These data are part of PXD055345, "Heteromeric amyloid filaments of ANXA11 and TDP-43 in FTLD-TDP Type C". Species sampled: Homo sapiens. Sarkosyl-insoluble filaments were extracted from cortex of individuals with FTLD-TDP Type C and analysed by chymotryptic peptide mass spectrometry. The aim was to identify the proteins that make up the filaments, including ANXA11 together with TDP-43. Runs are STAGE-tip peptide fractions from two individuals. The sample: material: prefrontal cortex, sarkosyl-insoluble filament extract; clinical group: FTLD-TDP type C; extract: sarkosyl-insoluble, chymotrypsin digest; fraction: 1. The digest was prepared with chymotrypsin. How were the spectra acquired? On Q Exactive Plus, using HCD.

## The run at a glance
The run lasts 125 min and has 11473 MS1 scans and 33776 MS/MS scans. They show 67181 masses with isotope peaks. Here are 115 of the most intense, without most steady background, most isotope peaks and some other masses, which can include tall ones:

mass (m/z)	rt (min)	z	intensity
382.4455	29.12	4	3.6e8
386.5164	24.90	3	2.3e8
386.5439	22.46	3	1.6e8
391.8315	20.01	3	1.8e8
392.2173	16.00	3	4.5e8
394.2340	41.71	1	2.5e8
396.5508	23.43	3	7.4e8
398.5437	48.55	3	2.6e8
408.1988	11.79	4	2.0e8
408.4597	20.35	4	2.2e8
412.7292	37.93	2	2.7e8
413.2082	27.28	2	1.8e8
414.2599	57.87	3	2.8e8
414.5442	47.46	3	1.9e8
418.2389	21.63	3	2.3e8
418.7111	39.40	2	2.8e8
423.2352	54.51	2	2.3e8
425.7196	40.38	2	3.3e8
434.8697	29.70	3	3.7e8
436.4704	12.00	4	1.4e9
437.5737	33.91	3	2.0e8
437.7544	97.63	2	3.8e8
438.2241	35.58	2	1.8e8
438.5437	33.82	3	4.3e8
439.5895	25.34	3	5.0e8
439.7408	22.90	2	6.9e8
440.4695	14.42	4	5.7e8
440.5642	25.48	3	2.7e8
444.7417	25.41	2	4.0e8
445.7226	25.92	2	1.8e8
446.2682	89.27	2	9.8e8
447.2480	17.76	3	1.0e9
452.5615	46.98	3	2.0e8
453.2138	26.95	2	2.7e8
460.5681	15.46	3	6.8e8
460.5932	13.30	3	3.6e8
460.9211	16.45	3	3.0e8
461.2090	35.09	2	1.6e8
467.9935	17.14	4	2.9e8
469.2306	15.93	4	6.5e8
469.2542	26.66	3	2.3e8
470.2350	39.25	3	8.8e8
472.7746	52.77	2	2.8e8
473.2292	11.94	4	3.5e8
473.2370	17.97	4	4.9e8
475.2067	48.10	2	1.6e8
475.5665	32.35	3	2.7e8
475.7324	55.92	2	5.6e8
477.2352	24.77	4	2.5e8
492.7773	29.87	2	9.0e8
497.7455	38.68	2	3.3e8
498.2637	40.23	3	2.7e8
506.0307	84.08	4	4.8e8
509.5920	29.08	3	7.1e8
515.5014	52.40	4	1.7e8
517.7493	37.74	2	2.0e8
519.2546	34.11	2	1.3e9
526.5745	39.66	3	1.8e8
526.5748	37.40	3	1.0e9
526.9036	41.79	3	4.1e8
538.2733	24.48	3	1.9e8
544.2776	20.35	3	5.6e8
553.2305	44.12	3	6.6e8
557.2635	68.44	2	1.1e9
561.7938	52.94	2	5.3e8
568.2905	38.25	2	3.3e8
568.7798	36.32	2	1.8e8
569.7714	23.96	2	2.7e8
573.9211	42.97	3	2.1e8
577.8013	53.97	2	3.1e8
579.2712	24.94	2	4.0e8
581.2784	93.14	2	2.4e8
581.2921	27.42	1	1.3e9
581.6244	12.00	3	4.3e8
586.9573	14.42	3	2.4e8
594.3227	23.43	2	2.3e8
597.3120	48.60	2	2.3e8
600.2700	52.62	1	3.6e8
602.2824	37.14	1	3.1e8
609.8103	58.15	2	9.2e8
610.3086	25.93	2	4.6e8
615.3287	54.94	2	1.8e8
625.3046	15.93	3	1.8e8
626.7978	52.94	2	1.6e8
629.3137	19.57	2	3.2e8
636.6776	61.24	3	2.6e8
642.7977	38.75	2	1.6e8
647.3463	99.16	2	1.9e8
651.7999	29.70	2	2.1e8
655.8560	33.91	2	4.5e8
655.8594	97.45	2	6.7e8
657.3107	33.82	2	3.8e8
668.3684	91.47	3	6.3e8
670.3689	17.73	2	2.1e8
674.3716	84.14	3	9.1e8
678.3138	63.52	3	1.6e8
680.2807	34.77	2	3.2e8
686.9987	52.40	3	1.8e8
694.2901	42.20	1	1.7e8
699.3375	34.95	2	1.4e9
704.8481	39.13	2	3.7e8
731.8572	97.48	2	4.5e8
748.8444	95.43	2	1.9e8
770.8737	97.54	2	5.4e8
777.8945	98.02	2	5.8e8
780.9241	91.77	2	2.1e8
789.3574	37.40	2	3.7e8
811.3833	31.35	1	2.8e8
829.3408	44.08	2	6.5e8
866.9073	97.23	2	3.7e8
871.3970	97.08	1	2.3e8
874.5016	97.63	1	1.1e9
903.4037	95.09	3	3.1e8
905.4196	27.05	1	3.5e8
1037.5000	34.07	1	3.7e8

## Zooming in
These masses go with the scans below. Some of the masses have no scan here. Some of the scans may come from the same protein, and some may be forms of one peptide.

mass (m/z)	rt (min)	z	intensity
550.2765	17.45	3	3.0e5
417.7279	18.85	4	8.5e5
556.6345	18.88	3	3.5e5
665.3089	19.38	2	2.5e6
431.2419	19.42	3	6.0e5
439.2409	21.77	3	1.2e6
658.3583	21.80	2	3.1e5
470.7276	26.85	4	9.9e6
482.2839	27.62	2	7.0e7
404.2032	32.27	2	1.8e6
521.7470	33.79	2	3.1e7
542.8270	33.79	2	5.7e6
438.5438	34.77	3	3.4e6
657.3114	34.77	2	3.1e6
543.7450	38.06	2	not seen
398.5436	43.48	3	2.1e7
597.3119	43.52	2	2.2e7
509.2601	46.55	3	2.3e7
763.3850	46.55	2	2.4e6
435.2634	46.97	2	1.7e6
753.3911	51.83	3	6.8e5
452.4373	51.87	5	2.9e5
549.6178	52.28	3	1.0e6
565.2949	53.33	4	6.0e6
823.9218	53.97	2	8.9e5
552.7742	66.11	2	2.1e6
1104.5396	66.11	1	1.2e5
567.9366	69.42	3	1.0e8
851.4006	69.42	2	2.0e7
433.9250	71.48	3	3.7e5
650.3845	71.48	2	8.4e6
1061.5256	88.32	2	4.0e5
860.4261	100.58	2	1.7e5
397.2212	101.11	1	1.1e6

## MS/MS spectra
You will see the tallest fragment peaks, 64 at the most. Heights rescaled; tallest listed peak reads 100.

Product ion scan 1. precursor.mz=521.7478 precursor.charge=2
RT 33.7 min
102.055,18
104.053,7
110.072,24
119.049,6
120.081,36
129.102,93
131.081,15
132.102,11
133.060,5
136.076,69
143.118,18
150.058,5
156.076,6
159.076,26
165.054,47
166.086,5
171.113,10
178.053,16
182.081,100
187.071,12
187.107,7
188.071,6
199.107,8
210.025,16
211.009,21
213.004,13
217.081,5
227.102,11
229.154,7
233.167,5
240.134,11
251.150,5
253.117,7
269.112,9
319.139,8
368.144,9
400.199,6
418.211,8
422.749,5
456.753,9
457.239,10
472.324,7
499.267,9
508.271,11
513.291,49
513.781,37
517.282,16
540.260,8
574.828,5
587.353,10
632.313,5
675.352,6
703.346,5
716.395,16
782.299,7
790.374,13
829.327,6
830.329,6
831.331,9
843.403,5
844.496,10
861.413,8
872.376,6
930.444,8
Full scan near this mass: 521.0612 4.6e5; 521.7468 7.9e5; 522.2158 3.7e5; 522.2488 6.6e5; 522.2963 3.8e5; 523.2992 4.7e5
Suggested sequence: GTKMVSADAY (99%)
Protein: 2',3'-cyclic-nucleotide 3'-phosphodiesterase (CNP, P09543)
Annotated peaks: 182.081 = y(1) +Y, 253.117 = y(2) +A, 368.144 = y(3) +D, 159.076 = b(2) +GT, 418.211 = b(4) +KM, 517.282 = b(5) +V, 675.352 = b(7) +SA, 790.374 = b(8) +D, 861.413 = b(9) +A, 400.199 = b(4)-H2O, 499.267 = b(5)-H2O, 843.403 = b(9)-H2O, 131.081 = a(2), 104.053 = immonium M, 136.076 = immonium Y

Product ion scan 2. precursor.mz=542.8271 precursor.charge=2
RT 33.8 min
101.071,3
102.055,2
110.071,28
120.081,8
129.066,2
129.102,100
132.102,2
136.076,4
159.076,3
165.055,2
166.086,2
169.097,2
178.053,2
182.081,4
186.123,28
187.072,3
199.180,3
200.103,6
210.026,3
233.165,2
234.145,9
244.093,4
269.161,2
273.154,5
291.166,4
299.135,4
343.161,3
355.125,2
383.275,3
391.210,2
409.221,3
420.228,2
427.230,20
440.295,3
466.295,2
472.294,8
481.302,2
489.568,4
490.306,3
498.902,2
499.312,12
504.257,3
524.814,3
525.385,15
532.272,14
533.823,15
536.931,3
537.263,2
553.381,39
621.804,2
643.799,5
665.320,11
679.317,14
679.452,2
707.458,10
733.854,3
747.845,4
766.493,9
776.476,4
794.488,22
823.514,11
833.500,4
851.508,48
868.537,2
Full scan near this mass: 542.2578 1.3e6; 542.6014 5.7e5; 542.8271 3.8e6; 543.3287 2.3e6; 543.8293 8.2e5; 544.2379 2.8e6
Suggested sequence: ILRGLPGSGKS (95%) / LLRGLPGSGKS (5%)
The sequence fits with Ile and with Leu.
Protein: 2',3'-cyclic-nucleotide 3'-phosphodiesterase (CNP, P09543) (or a close relative)
Annotated peaks (best match): 234.145 = y(2) +KS, 291.166 = y(3) +G, 532.272 = y(6) +PGS, 383.275 = b(3) +ILR, 440.295 = b(4) +G, 553.381 = b(5) +L, 707.458 = b(7) +PG, 794.488 = b(8) +S, 851.508 = b(9) +G, 490.306 = b(10)++ +K, 273.154 = y(3)-H2O, 776.476 = b(8)-H2O, 833.500 = b(9)-H2O, 481.302 = b(10)-H2O++, 199.180 = a(2), 525.385 = a(5), 766.493 = a(8), 823.514 = a(9), 533.823 = prec-H2O++, 299.135 = PGSG internal, 427.230 = PGSGK internal

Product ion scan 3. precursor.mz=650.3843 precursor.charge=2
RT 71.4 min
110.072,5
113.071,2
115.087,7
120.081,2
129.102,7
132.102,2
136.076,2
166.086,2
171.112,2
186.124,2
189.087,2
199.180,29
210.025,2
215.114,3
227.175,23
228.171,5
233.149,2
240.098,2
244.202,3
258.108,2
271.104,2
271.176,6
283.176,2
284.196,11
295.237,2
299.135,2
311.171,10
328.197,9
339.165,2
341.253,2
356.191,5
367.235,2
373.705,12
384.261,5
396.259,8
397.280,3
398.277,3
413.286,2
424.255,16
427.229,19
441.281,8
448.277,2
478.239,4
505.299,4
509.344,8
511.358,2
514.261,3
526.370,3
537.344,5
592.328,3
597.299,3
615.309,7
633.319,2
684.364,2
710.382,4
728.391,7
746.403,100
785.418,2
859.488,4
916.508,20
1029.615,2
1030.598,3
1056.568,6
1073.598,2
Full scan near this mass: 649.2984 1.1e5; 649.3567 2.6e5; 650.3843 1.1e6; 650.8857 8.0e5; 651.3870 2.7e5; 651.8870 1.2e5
Suggested sequence: ILR[Deamidated]GLPGSGKSTL (90%)
Protein: 2',3'-cyclic-nucleotide 3'-phosphodiesterase (CNP, P09543)
Annotated peaks: 132.102 = y(1) +L, 233.149 = y(2) +T, 448.277 = y(4) +KS, 505.299 = y(5) +G, 592.328 = y(6) +S, 746.403 = y(8) +PG, 373.705 = y(8)++, 859.488 = y(9) +L, 916.508 = y(10) +G, 1073.598 = y(11) +R[Deamidated], 227.175 = b(2) +IL, 384.261 = b(3) +R[Deamidated], 441.281 = b(4) +G, 728.391 = y(8)-H2O, 1056.568 = y(11)-NH3, 367.235 = b(3)-NH3, 424.255 = b(4)-NH3, 537.344 = b(5)-NH3, 199.180 = a(2), 413.286 = a(4), 171.112 = GL internal, 186.124 = GK internal, 189.087 = ST internal, 215.114 = R[Deamidated]G internal, 271.176 = LR[Deamidated] internal, 299.135 = PGSG internal, 328.197 = LR[Deamidated]G internal, 427.229 = PGSGK internal, 514.261 = PGSGKS internal

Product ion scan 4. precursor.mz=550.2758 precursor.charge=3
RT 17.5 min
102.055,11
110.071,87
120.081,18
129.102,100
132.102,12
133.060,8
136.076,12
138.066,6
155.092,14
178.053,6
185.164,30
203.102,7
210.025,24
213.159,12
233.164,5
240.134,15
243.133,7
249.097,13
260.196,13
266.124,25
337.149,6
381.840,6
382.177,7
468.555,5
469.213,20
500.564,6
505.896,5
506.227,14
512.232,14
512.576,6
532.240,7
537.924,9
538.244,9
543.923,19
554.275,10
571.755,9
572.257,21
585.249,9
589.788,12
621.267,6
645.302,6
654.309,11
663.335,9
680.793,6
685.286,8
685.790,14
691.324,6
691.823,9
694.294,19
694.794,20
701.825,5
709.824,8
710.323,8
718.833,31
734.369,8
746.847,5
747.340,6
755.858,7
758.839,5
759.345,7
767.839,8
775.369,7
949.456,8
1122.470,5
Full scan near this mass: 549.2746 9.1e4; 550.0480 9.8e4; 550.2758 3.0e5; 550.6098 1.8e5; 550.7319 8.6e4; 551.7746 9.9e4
Suggested sequence: VLEEASASQAGSRKES (99%)
Protein: ATP-binding cassette sub-family F member 3 (ABCF3, Q9NUQ8)
Annotated peaks: 663.335 = y(6), 734.369 = y(7) +A, 949.456 = y(9) +SQ, 554.275 = y(11)++ +SA, 589.788 = y(12)++ +A, 654.309 = y(13)++ +E, 718.833 = y(14)++ +E, 775.369 = y(15)++ +L, 213.159 = b(2) +VL, 645.302 = y(13)-H2O++, 709.824 = y(14)-H2O++, 710.323 = y(14)-NH3++, 185.164 = a(2), 102.055 = immonium E

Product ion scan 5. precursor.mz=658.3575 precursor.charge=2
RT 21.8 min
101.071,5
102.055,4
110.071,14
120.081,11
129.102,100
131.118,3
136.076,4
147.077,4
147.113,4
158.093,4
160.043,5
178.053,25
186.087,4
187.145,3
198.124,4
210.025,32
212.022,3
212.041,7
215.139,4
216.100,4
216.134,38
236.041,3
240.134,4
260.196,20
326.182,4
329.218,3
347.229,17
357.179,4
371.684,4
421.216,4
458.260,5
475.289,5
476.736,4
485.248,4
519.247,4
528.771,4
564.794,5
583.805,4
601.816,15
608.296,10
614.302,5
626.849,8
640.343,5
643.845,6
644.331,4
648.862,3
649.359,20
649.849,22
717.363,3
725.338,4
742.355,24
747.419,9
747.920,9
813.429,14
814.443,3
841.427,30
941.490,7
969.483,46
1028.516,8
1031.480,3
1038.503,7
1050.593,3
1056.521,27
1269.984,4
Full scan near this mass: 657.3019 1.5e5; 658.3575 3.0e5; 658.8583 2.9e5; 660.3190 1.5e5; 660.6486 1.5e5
Suggested sequence: NANRASQVQSKL (99%)
Protein: ATP-binding cassette sub-family F member 3 (ABCF3, Q9NUQ8)
Annotated peaks: 260.196 = y(2) +KL, 347.229 = y(3) +S, 475.289 = y(4) +Q, 186.087 = b(2) +NA, 614.302 = b(6), 742.355 = b(7) +Q, 371.684 = b(7)++, 841.427 = b(8) +V, 421.216 = b(8)++, 969.483 = b(9) +Q, 485.248 = b(9)++, 1056.521 = b(10) +S, 528.771 = b(10)++, 329.218 = y(3)-H2O, 458.260 = y(4)-NH3, 725.338 = b(7)-NH3, 476.736 = b(9)-NH3++, 1038.503 = b(10)-H2O, 583.805 = b(11)-H2O++, 158.093 = a(2), 813.429 = a(8), 941.490 = a(9), 649.359 = prec-H2O++, 649.849 = prec-NH3++, 101.071 = immonium Q

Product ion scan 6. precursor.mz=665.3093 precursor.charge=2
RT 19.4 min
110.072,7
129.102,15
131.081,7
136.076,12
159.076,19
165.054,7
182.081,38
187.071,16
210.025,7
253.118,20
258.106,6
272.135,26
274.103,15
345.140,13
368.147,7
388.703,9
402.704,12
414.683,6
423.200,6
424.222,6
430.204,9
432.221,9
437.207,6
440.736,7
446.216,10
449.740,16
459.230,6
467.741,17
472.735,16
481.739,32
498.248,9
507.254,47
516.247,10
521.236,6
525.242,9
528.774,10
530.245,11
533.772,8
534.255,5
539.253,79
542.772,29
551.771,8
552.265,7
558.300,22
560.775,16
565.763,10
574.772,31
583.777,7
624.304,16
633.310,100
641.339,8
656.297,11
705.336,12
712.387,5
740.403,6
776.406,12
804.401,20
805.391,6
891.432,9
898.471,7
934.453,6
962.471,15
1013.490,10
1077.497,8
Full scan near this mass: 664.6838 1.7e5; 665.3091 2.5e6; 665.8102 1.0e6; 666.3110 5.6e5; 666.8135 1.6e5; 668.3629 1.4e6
Compared with scan 1, this peptide measures about 287.12 Da heavier. The peaks in common include scan 1's y(1), y(2) and y(3). Shifted by that mass: that scan's b(4) to 705.336 (b(6) here), b(5) to 804.401 (b(7) here), b(7) to 962.471 (b(9) here), b(8) to 1077.497 (b(10) here).
Suggested sequence: RDGTKM[Oxidation]VSADAY (99%)
Protein: 2',3'-cyclic-nucleotide 3'-phosphodiesterase (CNP, P09543)
Annotated peaks: 182.081 = y(1) +Y, 253.118 = y(2) +A, 368.147 = y(3) +D, 272.135 = b(2) +RD, 430.204 = b(4) +GT, 558.300 = b(5) +K, 705.336 = b(6) +M[Oxidation], 804.401 = b(7) +V, 402.704 = b(7)++, 891.432 = b(8) +S, 962.471 = b(9) +A, 481.739 = b(9)++, 1077.497 = b(10) +D, 539.253 = b(10)++, 574.772 = b(11)++ +A, 521.236 = y(10)-NH3++, 641.339 = b(6)-CH4SO, 740.403 = b(7)-CH4SO, 898.471 = b(9)-CH4SO, 472.735 = b(9)-H2O++, 530.245 = b(10)-H2O++, 565.763 = b(11)-H2O++, 776.406 = a(7), 633.310 = prec-CH4SO++, 656.297 = prec-H2O++, 131.081 = GT-CO internal, 159.076 = GT internal, 187.071 = AD internal, 258.106 = ADA internal, 274.103 = DGT internal, 345.140 = SADA internal, 136.076 = immonium Y

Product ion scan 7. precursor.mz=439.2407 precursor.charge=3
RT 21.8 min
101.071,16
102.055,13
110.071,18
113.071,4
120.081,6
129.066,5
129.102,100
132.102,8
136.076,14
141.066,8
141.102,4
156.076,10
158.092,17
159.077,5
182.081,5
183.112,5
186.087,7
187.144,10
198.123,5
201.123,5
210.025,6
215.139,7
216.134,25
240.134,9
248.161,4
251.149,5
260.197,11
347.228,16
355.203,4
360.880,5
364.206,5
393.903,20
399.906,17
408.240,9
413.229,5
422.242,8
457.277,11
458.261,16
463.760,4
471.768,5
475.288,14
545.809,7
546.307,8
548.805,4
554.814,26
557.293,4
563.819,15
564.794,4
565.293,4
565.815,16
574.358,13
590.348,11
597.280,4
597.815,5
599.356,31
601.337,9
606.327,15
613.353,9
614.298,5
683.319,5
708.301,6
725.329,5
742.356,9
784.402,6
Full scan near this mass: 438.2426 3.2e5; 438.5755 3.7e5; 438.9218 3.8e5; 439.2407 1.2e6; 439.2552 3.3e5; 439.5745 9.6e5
The same neutral mass as scan 5, at another charge and at about the same time. The peaks in common include scan 5's b(2), b(6), b(7), y(2), y(3) and y(4).
Suggested sequence: NANRASQVQSKL (99%)
Protein: ATP-binding cassette sub-family F member 3 (ABCF3, Q9NUQ8)
Annotated peaks: 132.102 = y(1) +L, 260.197 = y(2) +K, 347.228 = y(3) +S, 475.288 = y(4) +Q, 574.358 = y(5) +V, 565.815 = y(10)++, 601.337 = y(11)++ +A, 186.087 = b(2) +NA, 614.298 = b(6), 742.356 = b(7) +Q, 457.277 = y(4)-H2O, 458.261 = y(4)-NH3, 597.280 = b(6)-NH3, 725.329 = b(7)-NH3, 158.092 = a(2), 101.071 = immonium Q

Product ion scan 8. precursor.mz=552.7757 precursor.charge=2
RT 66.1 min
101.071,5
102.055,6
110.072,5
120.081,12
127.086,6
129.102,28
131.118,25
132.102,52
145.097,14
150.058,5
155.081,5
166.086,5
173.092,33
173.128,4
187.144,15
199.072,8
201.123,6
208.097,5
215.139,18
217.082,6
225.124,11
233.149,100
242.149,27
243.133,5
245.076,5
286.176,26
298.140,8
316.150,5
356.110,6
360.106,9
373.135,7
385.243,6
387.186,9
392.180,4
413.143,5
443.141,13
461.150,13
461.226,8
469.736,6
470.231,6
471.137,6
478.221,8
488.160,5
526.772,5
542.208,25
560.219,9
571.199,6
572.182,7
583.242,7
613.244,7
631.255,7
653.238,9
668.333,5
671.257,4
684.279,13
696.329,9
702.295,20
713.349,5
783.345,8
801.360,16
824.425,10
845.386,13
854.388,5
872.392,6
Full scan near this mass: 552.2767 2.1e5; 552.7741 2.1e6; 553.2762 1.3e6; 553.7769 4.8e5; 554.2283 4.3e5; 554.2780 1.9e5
Suggested sequence: LQDEDTVATL (99%)
Protein: 2',3'-cyclic-nucleotide 3'-phosphodiesterase (CNP, P09543)
Annotated peaks: 132.102 = y(1) +L, 233.149 = y(2) +T, 242.149 = b(2) +LQ, 702.295 = b(6), 801.360 = b(7) +V, 872.392 = b(8) +A, 215.139 = y(2)-H2O, 286.176 = y(3)-H2O, 385.243 = y(4)-H2O, 845.386 = y(8)-H2O, 225.124 = b(2)-NH3, 684.279 = b(6)-H2O, 783.345 = b(7)-H2O, 854.388 = b(8)-H2O, 145.097 = AT-CO internal, 155.081 = AT-H2O internal, 173.092 = AT internal, 173.128 = TV-CO internal, 199.072 = DT-H2O internal, 201.123 = TV internal, 217.082 = DT internal, 245.076 = DE internal, 298.140 = DTV-H2O internal, 316.150 = DTV internal, 360.106 = DED internal, 373.135 = QDE internal, 387.186 = DTVA internal, 461.150 = DEDT internal, 488.160 = QDED internal, 101.071 = immonium Q, 102.055 = immonium E

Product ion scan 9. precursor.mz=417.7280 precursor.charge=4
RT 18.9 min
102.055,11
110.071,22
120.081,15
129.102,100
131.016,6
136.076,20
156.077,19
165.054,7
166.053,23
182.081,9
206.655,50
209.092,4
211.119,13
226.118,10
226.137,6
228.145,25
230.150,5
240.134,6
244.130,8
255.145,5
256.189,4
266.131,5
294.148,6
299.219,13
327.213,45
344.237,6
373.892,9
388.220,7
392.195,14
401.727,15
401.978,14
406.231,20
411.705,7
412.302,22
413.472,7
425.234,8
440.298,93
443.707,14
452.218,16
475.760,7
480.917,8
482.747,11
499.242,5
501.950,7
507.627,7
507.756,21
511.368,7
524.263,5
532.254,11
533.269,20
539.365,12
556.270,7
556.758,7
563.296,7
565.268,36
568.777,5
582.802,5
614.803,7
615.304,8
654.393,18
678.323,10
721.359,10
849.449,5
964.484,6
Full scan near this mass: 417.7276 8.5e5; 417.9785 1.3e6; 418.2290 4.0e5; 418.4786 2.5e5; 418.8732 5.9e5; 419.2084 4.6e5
Suggested sequence: ARVIVDKYRDGTKM[Oxidation] (99%)
Protein: 2',3'-cyclic-nucleotide 3'-phosphodiesterase (CNP, P09543)
Annotated peaks: 166.053 = y(1) +M[Oxidation], 294.148 = y(2) +K, 452.218 = y(4) +GT, 443.707 = y(7)++ +YRD, 507.756 = y(8)++ +K, 565.268 = y(9)++ +D, 614.803 = y(10)++ +V, 480.917 = y(12)+++ +VI, 228.145 = b(2) +AR, 327.213 = b(3) +V, 440.298 = b(4) +I, 539.365 = b(5) +V, 654.393 = b(6) +D, 406.231 = b(10)+++, 425.234 = b(11)+++ +G, 102.055 = y(1)-CH4SO, 230.150 = y(2)-CH4SO, 388.220 = y(4)-CH4SO, 499.242 = y(8)-NH3++, 533.269 = y(9)-CH4SO++, 556.758 = y(9)-NH3++, 582.802 = y(10)-CH4SO++, 211.119 = b(2)-NH3, 299.219 = a(3), 412.302 = a(4), 511.368 = a(5), 401.727 = prec-CH4SO++++, 413.472 = prec-NH3++++, 244.130 = DK internal, 563.296 = DKYR internal, 136.076 = immonium Y, 401.978 = prec-CH4SO++++ 13C, 615.304 = y(10)++ 13C

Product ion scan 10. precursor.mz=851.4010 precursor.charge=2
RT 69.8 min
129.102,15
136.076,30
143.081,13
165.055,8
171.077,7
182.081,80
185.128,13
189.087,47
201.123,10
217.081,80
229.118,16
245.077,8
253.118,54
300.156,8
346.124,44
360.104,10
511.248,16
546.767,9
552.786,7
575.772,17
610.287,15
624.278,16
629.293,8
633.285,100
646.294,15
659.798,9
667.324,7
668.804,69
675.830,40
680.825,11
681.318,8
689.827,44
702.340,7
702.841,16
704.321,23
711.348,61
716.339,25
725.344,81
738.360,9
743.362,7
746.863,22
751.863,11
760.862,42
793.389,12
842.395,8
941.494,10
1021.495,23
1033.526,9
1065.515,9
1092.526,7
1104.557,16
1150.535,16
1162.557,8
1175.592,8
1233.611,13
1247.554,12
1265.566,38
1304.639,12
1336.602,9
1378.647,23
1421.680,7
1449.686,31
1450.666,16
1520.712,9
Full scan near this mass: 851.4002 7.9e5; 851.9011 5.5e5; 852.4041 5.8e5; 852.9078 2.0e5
Suggested sequence: SEEYKRLDEDLAAY (99%)
Protein: 2',3'-cyclic-nucleotide 3'-phosphodiesterase (CNP, P09543)
Annotated peaks: 182.081 = y(1) +Y, 253.118 = y(2) +A, 1065.515 = y(9), 743.362 = y(12)++ +EYK, 217.081 = b(2) +SE, 346.124 = b(3) +E, 793.389 = b(6) +YKR, 1021.495 = b(8) +LD, 511.248 = b(8)++, 1150.535 = b(9) +E, 575.772 = b(9)++, 1265.566 = b(10) +D, 633.285 = b(10)++, 1378.647 = b(11) +L, 689.827 = b(11)++, 1449.686 = b(12) +A, 725.344 = b(12)++, 1520.712 = b(13) +A, 760.862 = b(13)++, 1247.554 = b(10)-H2O, 624.278 = b(10)-H2O++, 680.825 = b(11)-H2O++, 716.339 = b(12)-H2O++, 751.863 = b(13)-H2O++, 189.087 = a(2), 1421.680 = a(12), 842.395 = prec-H2O++, 143.081 = AA internal, 185.128 = LA internal, 201.123 = LD-CO internal, 229.118 = LD internal, 245.077 = DE internal, 300.156 = DLA internal, 360.104 = DED internal, 136.076 = immonium Y

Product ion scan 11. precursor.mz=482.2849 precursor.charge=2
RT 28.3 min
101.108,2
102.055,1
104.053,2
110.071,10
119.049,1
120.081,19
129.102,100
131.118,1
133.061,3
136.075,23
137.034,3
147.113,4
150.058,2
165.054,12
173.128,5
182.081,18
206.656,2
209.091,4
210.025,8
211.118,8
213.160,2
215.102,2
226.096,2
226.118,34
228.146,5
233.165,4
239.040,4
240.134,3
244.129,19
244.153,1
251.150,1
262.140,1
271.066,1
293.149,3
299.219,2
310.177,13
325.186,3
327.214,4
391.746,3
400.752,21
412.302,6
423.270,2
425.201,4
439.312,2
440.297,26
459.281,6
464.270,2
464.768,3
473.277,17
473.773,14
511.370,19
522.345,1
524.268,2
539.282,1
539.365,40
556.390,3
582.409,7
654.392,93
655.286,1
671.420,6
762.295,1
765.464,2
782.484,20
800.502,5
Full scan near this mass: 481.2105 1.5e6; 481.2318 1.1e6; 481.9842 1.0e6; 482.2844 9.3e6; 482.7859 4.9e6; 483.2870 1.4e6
Relative to scan 9, this peptide measures about 704.33 Da lighter. Recurring here: scan 9's b(2), b(3), b(4), b(5) and b(6).
Suggested sequence: ARVIVDKY (99%)
Protein: 2',3'-cyclic-nucleotide 3'-phosphodiesterase (CNP, P09543)
Annotated peaks: 182.081 = y(1) +Y, 310.177 = y(2) +K, 425.201 = y(3) +D, 524.268 = y(4) +V, 228.146 = b(2) +AR, 327.214 = b(3) +V, 440.297 = b(4) +I, 539.365 = b(5) +V, 654.392 = b(6) +D, 782.484 = b(7) +K, 391.746 = b(7)++, 293.149 = y(2)-NH3, 211.118 = b(2)-NH3, 423.270 = b(4)-NH3, 522.345 = b(5)-NH3, 765.464 = b(7)-NH3, 299.219 = a(3), 412.302 = a(4), 511.370 = a(5), 473.277 = prec-H2O++, 473.773 = prec-NH3++, 213.160 = VI internal, 215.102 = VD internal, 244.129 = DK internal, 101.108 = immonium K, 136.075 = immonium Y

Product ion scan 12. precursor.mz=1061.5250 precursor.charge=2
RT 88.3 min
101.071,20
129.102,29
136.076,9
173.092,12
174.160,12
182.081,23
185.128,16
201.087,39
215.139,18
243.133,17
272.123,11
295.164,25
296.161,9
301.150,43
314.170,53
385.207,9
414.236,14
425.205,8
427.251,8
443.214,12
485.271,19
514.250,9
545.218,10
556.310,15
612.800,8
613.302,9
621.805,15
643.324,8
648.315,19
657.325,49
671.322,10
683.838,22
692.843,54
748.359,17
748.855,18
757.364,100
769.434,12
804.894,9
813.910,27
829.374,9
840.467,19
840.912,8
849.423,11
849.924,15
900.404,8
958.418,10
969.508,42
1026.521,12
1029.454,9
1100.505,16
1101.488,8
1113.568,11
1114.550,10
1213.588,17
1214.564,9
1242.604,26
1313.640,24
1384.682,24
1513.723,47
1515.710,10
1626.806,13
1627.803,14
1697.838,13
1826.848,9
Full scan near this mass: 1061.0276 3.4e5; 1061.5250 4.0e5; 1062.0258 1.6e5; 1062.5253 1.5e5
Suggested sequence: TAQIAAGRAEGSEAAELAEIY at M+1 (99%)
Protein: ATP-binding cassette sub-family F member 3 (ABCF3, Q9NUQ8)
Annotated peaks: 182.081 = y(1) +Y, 295.164 = y(2) +I, 173.092 = b(2) +TA, 301.150 = b(3) +Q, 414.236 = b(4) +I, 485.271 = b(5) +A, 556.310 = b(6) +A, 769.434 = b(8) +GR, 840.467 = b(9) +A, 969.508 = b(10) +E, 1026.521 = b(11) +G, 1113.568 = b(12) +S, 1242.604 = b(13) +E, 621.805 = b(13)++, 1313.640 = b(14) +A, 657.325 = b(14)++, 1384.682 = b(15) +A, 692.843 = b(15)++, 1513.723 = b(16) +E, 757.364 = b(16)++, 1626.806 = b(17) +L, 813.910 = b(17)++, 1697.838 = b(18) +A, 849.423 = b(18)++, 612.800 = b(13)-H2O++, 648.315 = b(14)-H2O++, 683.838 = b(15)-H2O++, 748.359 = b(16)-H2O++, 748.855 = b(16)-NH3++, 804.894 = b(17)-H2O++, 840.912 = b(18)-NH3++, 185.128 = IA internal, 201.087 = AE internal, 215.139 = EL-CO internal, 243.133 = EL internal, 272.123 = EAA internal, 296.161 = AEL-H2O internal, 314.170 = AEL internal, 385.207 = AAEL internal, 427.251 = LAEI internal, 443.214 = ELAE internal, 101.071 = immonium Q, 136.076 = immonium Y, 613.302 = b(13)-H2O++ 13C, 849.924 = b(18)++ 13C, 1627.803 = b(17) 13C

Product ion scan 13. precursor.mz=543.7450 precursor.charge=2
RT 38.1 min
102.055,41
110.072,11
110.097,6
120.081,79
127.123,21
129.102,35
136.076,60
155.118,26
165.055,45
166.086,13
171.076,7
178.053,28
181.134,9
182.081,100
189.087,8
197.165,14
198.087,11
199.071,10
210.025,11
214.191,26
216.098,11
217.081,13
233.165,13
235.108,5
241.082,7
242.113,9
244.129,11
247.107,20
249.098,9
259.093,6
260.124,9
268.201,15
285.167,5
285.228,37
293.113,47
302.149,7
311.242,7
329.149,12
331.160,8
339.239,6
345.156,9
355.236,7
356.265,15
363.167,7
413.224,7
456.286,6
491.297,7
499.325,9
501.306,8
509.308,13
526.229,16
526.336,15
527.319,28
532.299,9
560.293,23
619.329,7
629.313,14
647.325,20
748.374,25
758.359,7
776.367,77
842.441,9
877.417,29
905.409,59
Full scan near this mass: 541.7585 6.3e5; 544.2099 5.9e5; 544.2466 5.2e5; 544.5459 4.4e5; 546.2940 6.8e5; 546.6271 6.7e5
Suggested sequence: GARGAFSEEY (99%)
Protein: 2',3'-cyclic-nucleotide 3'-phosphodiesterase (CNP, P09543)
Annotated peaks: 182.081 = y(1) +Y, 285.167 = b(3) +GAR, 413.224 = b(5) +GA, 560.293 = b(6) +F, 647.325 = b(7) +S, 776.367 = b(8) +E, 905.409 = b(9) +E, 293.113 = y(2)-H2O, 629.313 = b(7)-H2O, 758.359 = b(8)-H2O, 532.299 = a(6), 619.329 = a(7), 748.374 = a(8), 877.417 = a(9), 363.167 = GAFS internal, 102.055 = immonium E, 120.081 = immonium F, 136.076 = immonium Y

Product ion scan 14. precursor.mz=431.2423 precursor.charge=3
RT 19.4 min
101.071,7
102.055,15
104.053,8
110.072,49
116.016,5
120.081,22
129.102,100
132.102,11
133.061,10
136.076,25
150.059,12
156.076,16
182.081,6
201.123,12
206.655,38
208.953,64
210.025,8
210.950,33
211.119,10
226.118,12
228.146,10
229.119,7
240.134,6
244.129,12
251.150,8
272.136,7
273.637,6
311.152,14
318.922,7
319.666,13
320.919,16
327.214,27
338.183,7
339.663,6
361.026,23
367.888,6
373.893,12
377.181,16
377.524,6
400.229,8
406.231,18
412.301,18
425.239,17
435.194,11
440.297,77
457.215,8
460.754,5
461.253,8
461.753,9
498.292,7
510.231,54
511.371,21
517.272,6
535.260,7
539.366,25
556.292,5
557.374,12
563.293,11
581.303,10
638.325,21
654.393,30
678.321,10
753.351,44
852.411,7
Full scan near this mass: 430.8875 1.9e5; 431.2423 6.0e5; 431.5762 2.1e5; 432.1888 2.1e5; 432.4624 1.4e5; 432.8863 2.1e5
Compared with scan 11, the neutral mass is about 328.15 Da heavier. Shared peaks include that scan's b(2), b(3), b(4), b(5) and b(6). Moved by the same mass: that scan's y(1) to 510.231 (y(4) here), y(2) to 638.325 (y(5) here), y(3) to 753.351 (y(6) here).
Suggested sequence: ARVIVDKYRDG (99%)
Protein: 2',3'-cyclic-nucleotide 3'-phosphodiesterase (CNP, P09543)
Annotated peaks: 510.231 = y(4), 638.325 = y(5) +K, 319.666 = y(5)++, 753.351 = y(6) +D, 377.181 = y(6)++, 228.146 = b(2) +AR, 327.214 = b(3) +V, 440.297 = b(4) +I, 539.366 = b(5) +V, 654.393 = b(6) +D, 311.152 = y(5)-NH3++, 211.119 = b(2)-NH3, 412.301 = a(4), 511.371 = a(5), 425.239 = prec-H2O+++, 563.293 = DKYR internal, 136.076 = immonium Y

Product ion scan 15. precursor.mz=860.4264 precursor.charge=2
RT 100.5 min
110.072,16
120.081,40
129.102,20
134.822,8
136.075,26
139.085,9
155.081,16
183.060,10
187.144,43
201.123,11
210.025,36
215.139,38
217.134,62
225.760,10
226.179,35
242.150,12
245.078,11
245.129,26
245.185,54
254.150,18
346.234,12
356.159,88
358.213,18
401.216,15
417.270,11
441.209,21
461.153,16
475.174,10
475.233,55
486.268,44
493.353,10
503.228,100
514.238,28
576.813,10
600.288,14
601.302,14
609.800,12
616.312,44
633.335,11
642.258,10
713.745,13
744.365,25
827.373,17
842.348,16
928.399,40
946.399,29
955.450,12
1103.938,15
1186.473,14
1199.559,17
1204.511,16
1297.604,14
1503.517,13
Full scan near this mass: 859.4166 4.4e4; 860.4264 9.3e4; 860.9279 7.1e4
Suggested sequence: [Gln->pyro-Glu]-QFPFLQDEDTVATLL (99%)
Protein: 2',3'-cyclic-nucleotide 3'-phosphodiesterase (CNP, P09543)
Annotated peaks: 245.185 = y(2) +LL, 346.234 = y(3) +T, 417.270 = y(4) +A, 356.159 = b(3) +[Gln->pyro-Glu]-QFP, 503.228 = b(4) +F, 616.312 = b(5) +L, 744.365 = b(6) +Q, 1204.511 = b(10), 475.233 = a(4), 358.213 = PFL internal, 461.153 = DEDT internal, 486.268 = PFLQ internal, 120.081 = immonium F

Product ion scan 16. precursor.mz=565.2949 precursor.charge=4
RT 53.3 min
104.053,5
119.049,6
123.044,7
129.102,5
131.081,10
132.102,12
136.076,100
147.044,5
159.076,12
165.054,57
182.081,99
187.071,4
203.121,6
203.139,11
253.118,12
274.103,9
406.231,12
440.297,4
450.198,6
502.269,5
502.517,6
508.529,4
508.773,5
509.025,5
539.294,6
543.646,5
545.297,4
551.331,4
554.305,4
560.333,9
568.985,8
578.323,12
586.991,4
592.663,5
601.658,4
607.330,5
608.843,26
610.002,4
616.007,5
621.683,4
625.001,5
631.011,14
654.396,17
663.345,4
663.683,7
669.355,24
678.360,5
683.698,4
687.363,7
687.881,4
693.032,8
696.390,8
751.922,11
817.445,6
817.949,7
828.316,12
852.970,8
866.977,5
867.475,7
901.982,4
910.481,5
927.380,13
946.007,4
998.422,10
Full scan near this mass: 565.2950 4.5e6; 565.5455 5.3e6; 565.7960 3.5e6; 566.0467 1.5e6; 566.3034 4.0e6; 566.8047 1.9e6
Against scan 11, the neutral mass is about 1294.60 Da heavier. The peaks in common include that scan's b(4), b(6) and y(1).
Suggested sequence: ARVIVDKYRDGTKMVSADAY (99%)
Protein: 2',3'-cyclic-nucleotide 3'-phosphodiesterase (CNP, P09543)
Annotated peaks: 182.081 = y(1) +Y, 253.118 = y(2) +A, 440.297 = b(4), 654.396 = b(6) +VD, 551.331 = b(9)++ +KYR, 608.843 = b(10)++ +D, 406.231 = b(10)+++, 687.881 = b(12)++ +GT, 751.922 = b(13)++ +K, 817.445 = b(14)++ +M, 545.297 = b(14)+++, 866.977 = b(15)++ +V, 578.323 = b(15)+++, 607.330 = b(16)+++ +S, 946.007 = b(17)++ +A, 631.011 = b(17)+++, 669.355 = b(18)+++ +D, 693.032 = b(19)+++ +A, 901.982 = b(16)-NH3++, 131.081 = GT-CO internal, 159.076 = GT internal, 187.071 = AD internal, 274.103 = DGT internal, 104.053 = immonium M, 136.076 = immonium Y, 817.949 = b(14)++ 13C, 867.475 = b(15)++ 13C

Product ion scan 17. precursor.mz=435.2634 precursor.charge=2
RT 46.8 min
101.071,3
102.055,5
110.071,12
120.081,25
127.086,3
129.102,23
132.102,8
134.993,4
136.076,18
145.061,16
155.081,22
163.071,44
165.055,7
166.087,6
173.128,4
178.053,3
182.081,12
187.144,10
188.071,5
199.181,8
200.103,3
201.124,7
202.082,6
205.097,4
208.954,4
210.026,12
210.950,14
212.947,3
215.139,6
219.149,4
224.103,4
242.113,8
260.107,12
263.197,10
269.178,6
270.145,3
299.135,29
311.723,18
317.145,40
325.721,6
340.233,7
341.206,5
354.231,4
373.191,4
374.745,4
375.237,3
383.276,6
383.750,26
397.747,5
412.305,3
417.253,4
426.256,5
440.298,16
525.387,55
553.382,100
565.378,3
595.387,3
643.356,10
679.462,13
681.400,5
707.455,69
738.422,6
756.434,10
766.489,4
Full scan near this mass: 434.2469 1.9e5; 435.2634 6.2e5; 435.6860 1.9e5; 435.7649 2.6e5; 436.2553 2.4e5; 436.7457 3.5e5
Relative to scan 2, this peptide measures about 215.13 Da lighter. The peaks in common include scan 2's b(3), b(4), b(5) and b(7). Moved by the same mass: scan 2's y(6) to 317.145 (y(4) here).
Suggested sequence: ILRGLPGSG (95%) / LLRGLPGSG (5%)
The sequence fits with Ile and with Leu.
Protein: 2',3'-cyclic-nucleotide 3'-phosphodiesterase (CNP, P09543) (or a close relative)
Annotated peaks (best match): 163.071 = y(2) +SG, 317.145 = y(4) +PG, 643.356 = y(7) +RGL, 756.434 = y(8) +L, 383.276 = b(3) +ILR, 440.298 = b(4) +G, 553.382 = b(5) +L, 325.721 = b(6)++ +P, 707.455 = b(7) +G, 354.231 = b(7)++, 397.747 = b(8)++ +S, 145.061 = y(2)-H2O, 202.082 = y(3)-H2O, 299.135 = y(4)-H2O, 738.422 = y(8)-H2O, 199.181 = a(2), 412.305 = a(4), 525.387 = a(5), 679.462 = a(7), 426.256 = prec-H2O++, 127.086 = PG-CO internal, 155.081 = PG internal, 224.103 = PGS-H2O internal, 242.113 = PGS internal

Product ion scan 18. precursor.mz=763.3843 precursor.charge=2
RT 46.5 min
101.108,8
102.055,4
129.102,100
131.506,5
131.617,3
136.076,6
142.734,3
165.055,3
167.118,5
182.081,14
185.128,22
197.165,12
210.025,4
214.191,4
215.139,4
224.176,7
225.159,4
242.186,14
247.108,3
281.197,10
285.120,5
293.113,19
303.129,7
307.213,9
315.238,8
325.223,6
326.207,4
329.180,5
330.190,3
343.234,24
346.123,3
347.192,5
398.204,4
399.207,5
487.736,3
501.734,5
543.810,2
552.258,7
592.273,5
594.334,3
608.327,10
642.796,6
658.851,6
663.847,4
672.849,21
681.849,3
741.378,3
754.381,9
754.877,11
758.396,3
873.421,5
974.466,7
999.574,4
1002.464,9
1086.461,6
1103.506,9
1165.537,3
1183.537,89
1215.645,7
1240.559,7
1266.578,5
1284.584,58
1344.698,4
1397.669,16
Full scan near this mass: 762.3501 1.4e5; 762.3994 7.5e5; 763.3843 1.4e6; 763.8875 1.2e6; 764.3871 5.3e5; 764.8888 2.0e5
Relative to scan 13, the neutral mass is about 439.28 Da heavier. The peaks in common include scan 13's y(1). Shifted by that mass: scan 13's b(6) to 999.574 (b(10) here), b(8) to 1215.645 (b(12) here), b(9) to 1344.698 (b(13) here).
Suggested sequence: KITPGARGAFSEEY (99%)
Protein: 2',3'-cyclic-nucleotide 3'-phosphodiesterase (CNP, P09543)
Annotated peaks: 182.081 = y(1) +Y, 1183.537 = y(11), 592.273 = y(11)++, 1284.584 = y(12) +T, 642.796 = y(12)++, 1397.669 = y(13) +I, 242.186 = b(2) +KI, 343.234 = b(3) +T, 999.574 = b(10), 543.810 = b(11)++ +S, 1215.645 = b(12) +E, 608.327 = b(12)++, 1344.698 = b(13) +E, 672.849 = b(13)++, 293.113 = y(2)-H2O, 1165.537 = y(11)-H2O, 1266.578 = y(12)-H2O, 224.176 = b(2)-H2O, 225.159 = b(2)-NH3, 325.223 = b(3)-H2O, 326.207 = b(3)-NH3, 663.847 = b(13)-H2O++, 101.108 = a(1), 214.191 = a(2), 315.238 = a(3), 754.381 = prec-H2O++, 754.877 = prec-NH3++, 215.139 = IT internal, 346.123 = SEE internal, 102.055 = immonium E, 136.076 = immonium Y

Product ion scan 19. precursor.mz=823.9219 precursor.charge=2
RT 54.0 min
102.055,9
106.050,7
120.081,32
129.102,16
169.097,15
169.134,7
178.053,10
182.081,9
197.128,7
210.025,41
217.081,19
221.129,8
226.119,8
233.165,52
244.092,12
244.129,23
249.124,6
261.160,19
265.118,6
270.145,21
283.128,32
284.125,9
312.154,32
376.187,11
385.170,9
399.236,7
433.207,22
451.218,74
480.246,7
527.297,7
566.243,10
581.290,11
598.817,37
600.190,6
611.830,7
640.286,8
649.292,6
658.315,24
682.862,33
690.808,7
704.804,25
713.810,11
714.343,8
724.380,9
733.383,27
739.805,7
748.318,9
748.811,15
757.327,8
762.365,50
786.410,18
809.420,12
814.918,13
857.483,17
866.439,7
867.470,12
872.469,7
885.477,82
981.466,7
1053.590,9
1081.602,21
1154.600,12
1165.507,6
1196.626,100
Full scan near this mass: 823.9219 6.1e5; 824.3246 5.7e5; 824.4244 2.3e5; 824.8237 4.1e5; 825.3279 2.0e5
Suggested sequence: RIEGSDKVPVDPATY (99%)
Protein: Gelsolin (GSN, Q3SX14, Bos taurus), a common contaminant
Annotated peaks: 182.081 = y(1) +Y, 283.128 = y(2) +T, 451.218 = y(4) +PA, 566.243 = y(5) +D, 762.365 = y(7) +PV, 399.236 = b(3) +RIE, 658.315 = b(6) +GSD, 786.410 = b(7) +K, 885.477 = b(8) +V, 1081.602 = b(10) +PV, 1196.626 = b(11) +D, 598.817 = b(11)++, 682.862 = b(13)++ +PA, 733.383 = b(14)++ +T, 265.118 = y(2)-H2O, 433.207 = y(4)-H2O, 867.470 = b(8)-H2O, 724.380 = b(14)-H2O++, 857.483 = a(8), 814.918 = prec-H2O++, 169.097 = PA internal, 169.134 = VP-CO internal, 197.128 = VP internal, 244.129 = DK internal, 270.145 = PAT internal, 284.125 = DPA internal, 312.154 = PVD internal, 385.170 = DPAT internal, 480.246 = PVDPA internal, 581.290 = PVDPAT internal, 102.055 = immonium E

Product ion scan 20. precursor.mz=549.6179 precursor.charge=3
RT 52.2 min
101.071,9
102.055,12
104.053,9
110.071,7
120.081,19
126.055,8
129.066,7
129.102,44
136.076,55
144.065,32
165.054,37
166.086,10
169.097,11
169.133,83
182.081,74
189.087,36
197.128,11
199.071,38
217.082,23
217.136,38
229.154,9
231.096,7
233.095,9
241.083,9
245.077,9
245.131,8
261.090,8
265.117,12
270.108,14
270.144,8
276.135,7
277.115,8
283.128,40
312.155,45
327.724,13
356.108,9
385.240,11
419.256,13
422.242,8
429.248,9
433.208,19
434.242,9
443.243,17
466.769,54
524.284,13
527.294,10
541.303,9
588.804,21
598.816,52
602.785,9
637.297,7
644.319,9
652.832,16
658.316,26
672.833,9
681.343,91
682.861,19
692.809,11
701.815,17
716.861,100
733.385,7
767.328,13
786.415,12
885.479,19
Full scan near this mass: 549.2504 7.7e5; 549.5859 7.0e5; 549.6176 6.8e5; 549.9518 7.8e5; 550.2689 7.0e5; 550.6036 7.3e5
Same neutral mass as scan 19, at another charge, but 2 min earlier. Recurring here: that scan's b(6), b(7), b(8), b(11)++, b(13)++, b(14)++, y(1) and y(2).
Suggested sequence: RIEGSDKVPVDPATY (99%)
Protein: Gelsolin (GSN, Q3SX14, Bos taurus), a common contaminant
Annotated peaks: 182.081 = y(1) +Y, 283.128 = y(2) +T, 658.316 = b(6), 786.415 = b(7) +K, 885.479 = b(8) +V, 443.243 = b(8)++, 541.303 = b(10)++ +PV, 598.816 = b(11)++ +D, 682.861 = b(13)++ +PA, 733.385 = b(14)++ +T, 265.117 = y(2)-H2O, 433.208 = y(4)-H2O, 434.242 = b(8)-H2O++, 270.144 = PAT internal, 312.155 = PVD internal, 102.055 = immonium E, 136.076 = immonium Y

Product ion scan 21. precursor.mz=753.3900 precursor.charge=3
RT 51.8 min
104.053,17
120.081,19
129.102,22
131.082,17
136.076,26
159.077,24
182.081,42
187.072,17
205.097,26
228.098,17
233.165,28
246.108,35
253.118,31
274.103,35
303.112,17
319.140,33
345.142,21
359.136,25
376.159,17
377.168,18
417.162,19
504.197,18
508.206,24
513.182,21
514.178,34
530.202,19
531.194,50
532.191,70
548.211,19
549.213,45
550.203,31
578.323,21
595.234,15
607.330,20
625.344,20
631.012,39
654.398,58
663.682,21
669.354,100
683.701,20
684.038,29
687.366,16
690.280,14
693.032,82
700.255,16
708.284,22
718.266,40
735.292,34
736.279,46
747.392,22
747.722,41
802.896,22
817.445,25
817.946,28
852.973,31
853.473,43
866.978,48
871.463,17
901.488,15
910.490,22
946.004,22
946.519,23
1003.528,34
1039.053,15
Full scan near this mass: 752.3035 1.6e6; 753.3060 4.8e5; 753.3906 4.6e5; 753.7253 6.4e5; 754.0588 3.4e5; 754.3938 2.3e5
The same neutral mass as scan 16, at another charge. Recurring here: that scan's b(6), b(14)++, b(15)++, b(17)++, y(1) and y(2).
Suggested sequence: ARVIVDKYRDGTKMVSADAY (90%)
Protein: 2',3'-cyclic-nucleotide 3'-phosphodiesterase (CNP, P09543)
Annotated peaks: 182.081 = y(1) +Y, 253.118 = y(2) +A, 802.896 = y(14)++, 654.398 = b(6), 817.445 = b(14)++, 866.978 = b(15)++ +V, 910.490 = b(16)++ +S, 946.004 = b(17)++ +A, 1003.528 = b(18)++ +D, 1039.053 = b(19)++ +A, 508.206 = y(5)-H2O, 901.488 = b(16)-H2O++, 747.392 = prec-H2O+++, 747.722 = prec-NH3+++, 274.103 = DGT internal, 345.142 = SADA internal, 104.053 = immonium M, 136.076 = immonium Y, 817.946 = b(14)++ 13C

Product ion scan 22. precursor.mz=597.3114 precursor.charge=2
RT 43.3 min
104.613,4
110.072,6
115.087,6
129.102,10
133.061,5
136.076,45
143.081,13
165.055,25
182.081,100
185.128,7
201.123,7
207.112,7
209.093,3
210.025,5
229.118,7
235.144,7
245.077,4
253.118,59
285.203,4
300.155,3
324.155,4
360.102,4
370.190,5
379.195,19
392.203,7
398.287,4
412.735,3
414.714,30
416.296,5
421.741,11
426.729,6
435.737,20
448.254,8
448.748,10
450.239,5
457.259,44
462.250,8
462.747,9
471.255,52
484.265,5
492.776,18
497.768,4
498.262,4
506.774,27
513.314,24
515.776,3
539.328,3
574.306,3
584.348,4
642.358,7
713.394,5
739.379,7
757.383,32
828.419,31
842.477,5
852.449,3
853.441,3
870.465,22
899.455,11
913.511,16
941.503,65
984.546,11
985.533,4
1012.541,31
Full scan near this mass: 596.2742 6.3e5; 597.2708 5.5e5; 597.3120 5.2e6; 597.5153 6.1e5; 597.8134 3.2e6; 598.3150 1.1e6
Against scan 10, the neutral mass is about 508.18 Da lighter. The peaks in common include that scan's y(1) and y(2). Moved by the same mass, divided by the ion's charge: scan 10's b(6) to 285.203 (b(2) here), b(8) to 513.314 (b(4) here), b(9) to 642.358 (b(5) here), b(10) to 757.383 (b(6) here), b(10)++ to 379.195 (b(6)++ here).
Suggested sequence: KRLDEDLAAY (99%)
Protein: 2',3'-cyclic-nucleotide 3'-phosphodiesterase (CNP, P09543)
Annotated peaks: 182.081 = y(1) +Y, 253.118 = y(2) +A, 324.155 = y(3) +A, 285.203 = b(2) +KR, 398.287 = b(3) +L, 513.314 = b(4) +D, 642.358 = b(5) +E, 757.383 = b(6) +D, 379.195 = b(6)++, 870.465 = b(7) +L, 435.737 = b(7)++, 941.503 = b(8) +A, 471.255 = b(8)++, 1012.541 = b(9) +A, 506.774 = b(9)++, 739.379 = b(6)-H2O, 370.190 = b(6)-H2O++, 852.449 = b(7)-H2O, 853.441 = b(7)-NH3, 426.729 = b(7)-H2O++, 462.250 = b(8)-H2O++, 462.747 = b(8)-NH3++, 497.768 = b(9)-H2O++, 498.262 = b(9)-NH3++, 842.477 = a(7), 913.511 = a(8), 984.546 = a(9), 115.087 = AA-CO internal, 143.081 = AA internal, 185.128 = LA internal, 201.123 = LD-CO internal, 229.118 = LD internal, 245.077 = DE internal, 300.155 = DLA internal, 360.102 = DED internal, 136.076 = immonium Y

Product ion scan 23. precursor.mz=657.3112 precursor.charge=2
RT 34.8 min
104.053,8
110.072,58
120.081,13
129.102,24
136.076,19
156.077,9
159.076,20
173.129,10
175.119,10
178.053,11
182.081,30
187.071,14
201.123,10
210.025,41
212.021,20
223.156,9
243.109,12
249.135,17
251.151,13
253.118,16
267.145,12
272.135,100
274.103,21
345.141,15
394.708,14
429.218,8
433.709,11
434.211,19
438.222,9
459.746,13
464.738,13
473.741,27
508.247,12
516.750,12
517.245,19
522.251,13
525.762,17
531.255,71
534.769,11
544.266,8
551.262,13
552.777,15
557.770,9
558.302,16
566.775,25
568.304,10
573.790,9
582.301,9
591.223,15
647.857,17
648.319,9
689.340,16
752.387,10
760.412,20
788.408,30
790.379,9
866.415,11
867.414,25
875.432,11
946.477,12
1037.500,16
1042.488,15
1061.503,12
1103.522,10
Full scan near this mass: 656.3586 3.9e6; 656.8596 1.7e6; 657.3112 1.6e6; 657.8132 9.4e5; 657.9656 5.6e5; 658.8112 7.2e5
Compared with scan 6, the neutral mass is about 16.00 Da lighter. Recurring here: that scan's b(2), b(5), y(1) and y(2). Moved by the same mass, divided by the ion's charge: that scan's b(6) to 689.340, b(7) to 788.408, b(7)++ to 394.708, b(8) to 875.432, b(9) to 946.477.
Suggested sequence: RDGTKMVSADAY (99%)
Protein: 2',3'-cyclic-nucleotide 3'-phosphodiesterase (CNP, P09543)
Annotated peaks: 182.081 = y(1) +Y, 253.118 = y(2) +A, 1042.488 = y(10), 272.135 = b(2) +RD, 558.302 = b(5) +GTK, 689.340 = b(6) +M, 788.408 = b(7) +V, 394.708 = b(7)++, 875.432 = b(8) +S, 438.222 = b(8)++, 946.477 = b(9) +A, 473.741 = b(9)++, 1061.503 = b(10) +D, 531.255 = b(10)++, 566.775 = b(11)++ +A, 866.415 = y(8)-H2O, 433.709 = y(8)-H2O++, 429.218 = b(8)-H2O++, 464.738 = b(9)-H2O++, 522.251 = b(10)-H2O++, 557.770 = b(11)-H2O++, 760.412 = a(7), 159.076 = GT internal, 187.071 = AD internal, 274.103 = DGT internal, 345.141 = SADA internal, 104.053 = immonium M, 136.076 = immonium Y

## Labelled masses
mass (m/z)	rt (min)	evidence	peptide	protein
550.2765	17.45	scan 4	VLEEASASQAGSRKES	ABCF3
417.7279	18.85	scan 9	ARVIVDKYRDGTKM[Oxidation]	CNP
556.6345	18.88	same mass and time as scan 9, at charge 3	ARVIVDKYRDGTKM[Oxidation]	CNP
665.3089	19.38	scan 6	RDGTKM[Oxidation]VSADAY	CNP
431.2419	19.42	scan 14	ARVIVDKYRDG	CNP
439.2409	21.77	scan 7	NANRASQVQSKL	ABCF3
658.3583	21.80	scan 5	NANRASQVQSKL	ABCF3
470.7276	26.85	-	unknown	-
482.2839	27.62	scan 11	ARVIVDKY	CNP
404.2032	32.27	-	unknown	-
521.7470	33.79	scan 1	GTKMVSADAY	CNP
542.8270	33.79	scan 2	ILRGLPGSGKS	CNP (or a close relative)
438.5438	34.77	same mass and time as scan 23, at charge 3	RDGTKMVSADAY	CNP
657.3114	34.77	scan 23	RDGTKMVSADAY	CNP
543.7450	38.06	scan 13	GARGAFSEEY	CNP
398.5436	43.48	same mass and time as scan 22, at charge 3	KRLDEDLAAY	CNP
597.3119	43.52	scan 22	KRLDEDLAAY	CNP
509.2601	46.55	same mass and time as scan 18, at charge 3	KITPGARGAFSEEY	CNP
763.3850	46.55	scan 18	KITPGARGAFSEEY	CNP
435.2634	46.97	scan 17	ILRGLPGSG	CNP (or a close relative)
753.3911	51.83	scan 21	ARVIVDKYRDGTKMVSADAY	CNP
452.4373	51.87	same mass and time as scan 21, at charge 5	ARVIVDKYRDGTKMVSADAY	CNP
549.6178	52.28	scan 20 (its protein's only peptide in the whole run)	RIEGSDKVPVDPATY	GSN of Bos taurus, a contaminant (rests on one peptide)
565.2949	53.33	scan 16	ARVIVDKYRDGTKMVSADAY	CNP
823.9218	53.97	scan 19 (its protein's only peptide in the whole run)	RIEGSDKVPVDPATY	GSN of Bos taurus, a contaminant (rests on one peptide)
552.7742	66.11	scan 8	LQDEDTVATL	CNP
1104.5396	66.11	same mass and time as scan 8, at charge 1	LQDEDTVATL	CNP
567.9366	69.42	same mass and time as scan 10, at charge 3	SEEYKRLDEDLAAY	CNP
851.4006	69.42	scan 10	SEEYKRLDEDLAAY	CNP
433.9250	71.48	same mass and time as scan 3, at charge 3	ILR[Deamidated]GLPGSGKSTL	CNP
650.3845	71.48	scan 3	ILR[Deamidated]GLPGSGKSTL	CNP
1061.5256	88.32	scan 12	TAQIAAGRAEGSEAAELAEIY at M+1	ABCF3
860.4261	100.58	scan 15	[Gln->pyro-Glu]-QFPFLQDEDTVATLL	CNP
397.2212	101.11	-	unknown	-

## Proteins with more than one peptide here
- Scans 1, 2, 3, 6, 8, 9, 10, 11, 13, 14, 15, 16, 17, 18, 21, 22 and 23: 15 peptides of 2',3'-cyclic-nucleotide 3'-phosphodiesterase (CNP, P09543). These scans cover residues 33-47 and 54-110 of its 421 residues. 2 of the peptides could also come from a close relative.
- Scans 4, 5, 7 and 12: 3 peptides of ATP-binding cassette sub-family F member 3 (ABCF3, Q9NUQ8). These scans cover residues 150-165, 272-292 and 447-458 of its 709 residues.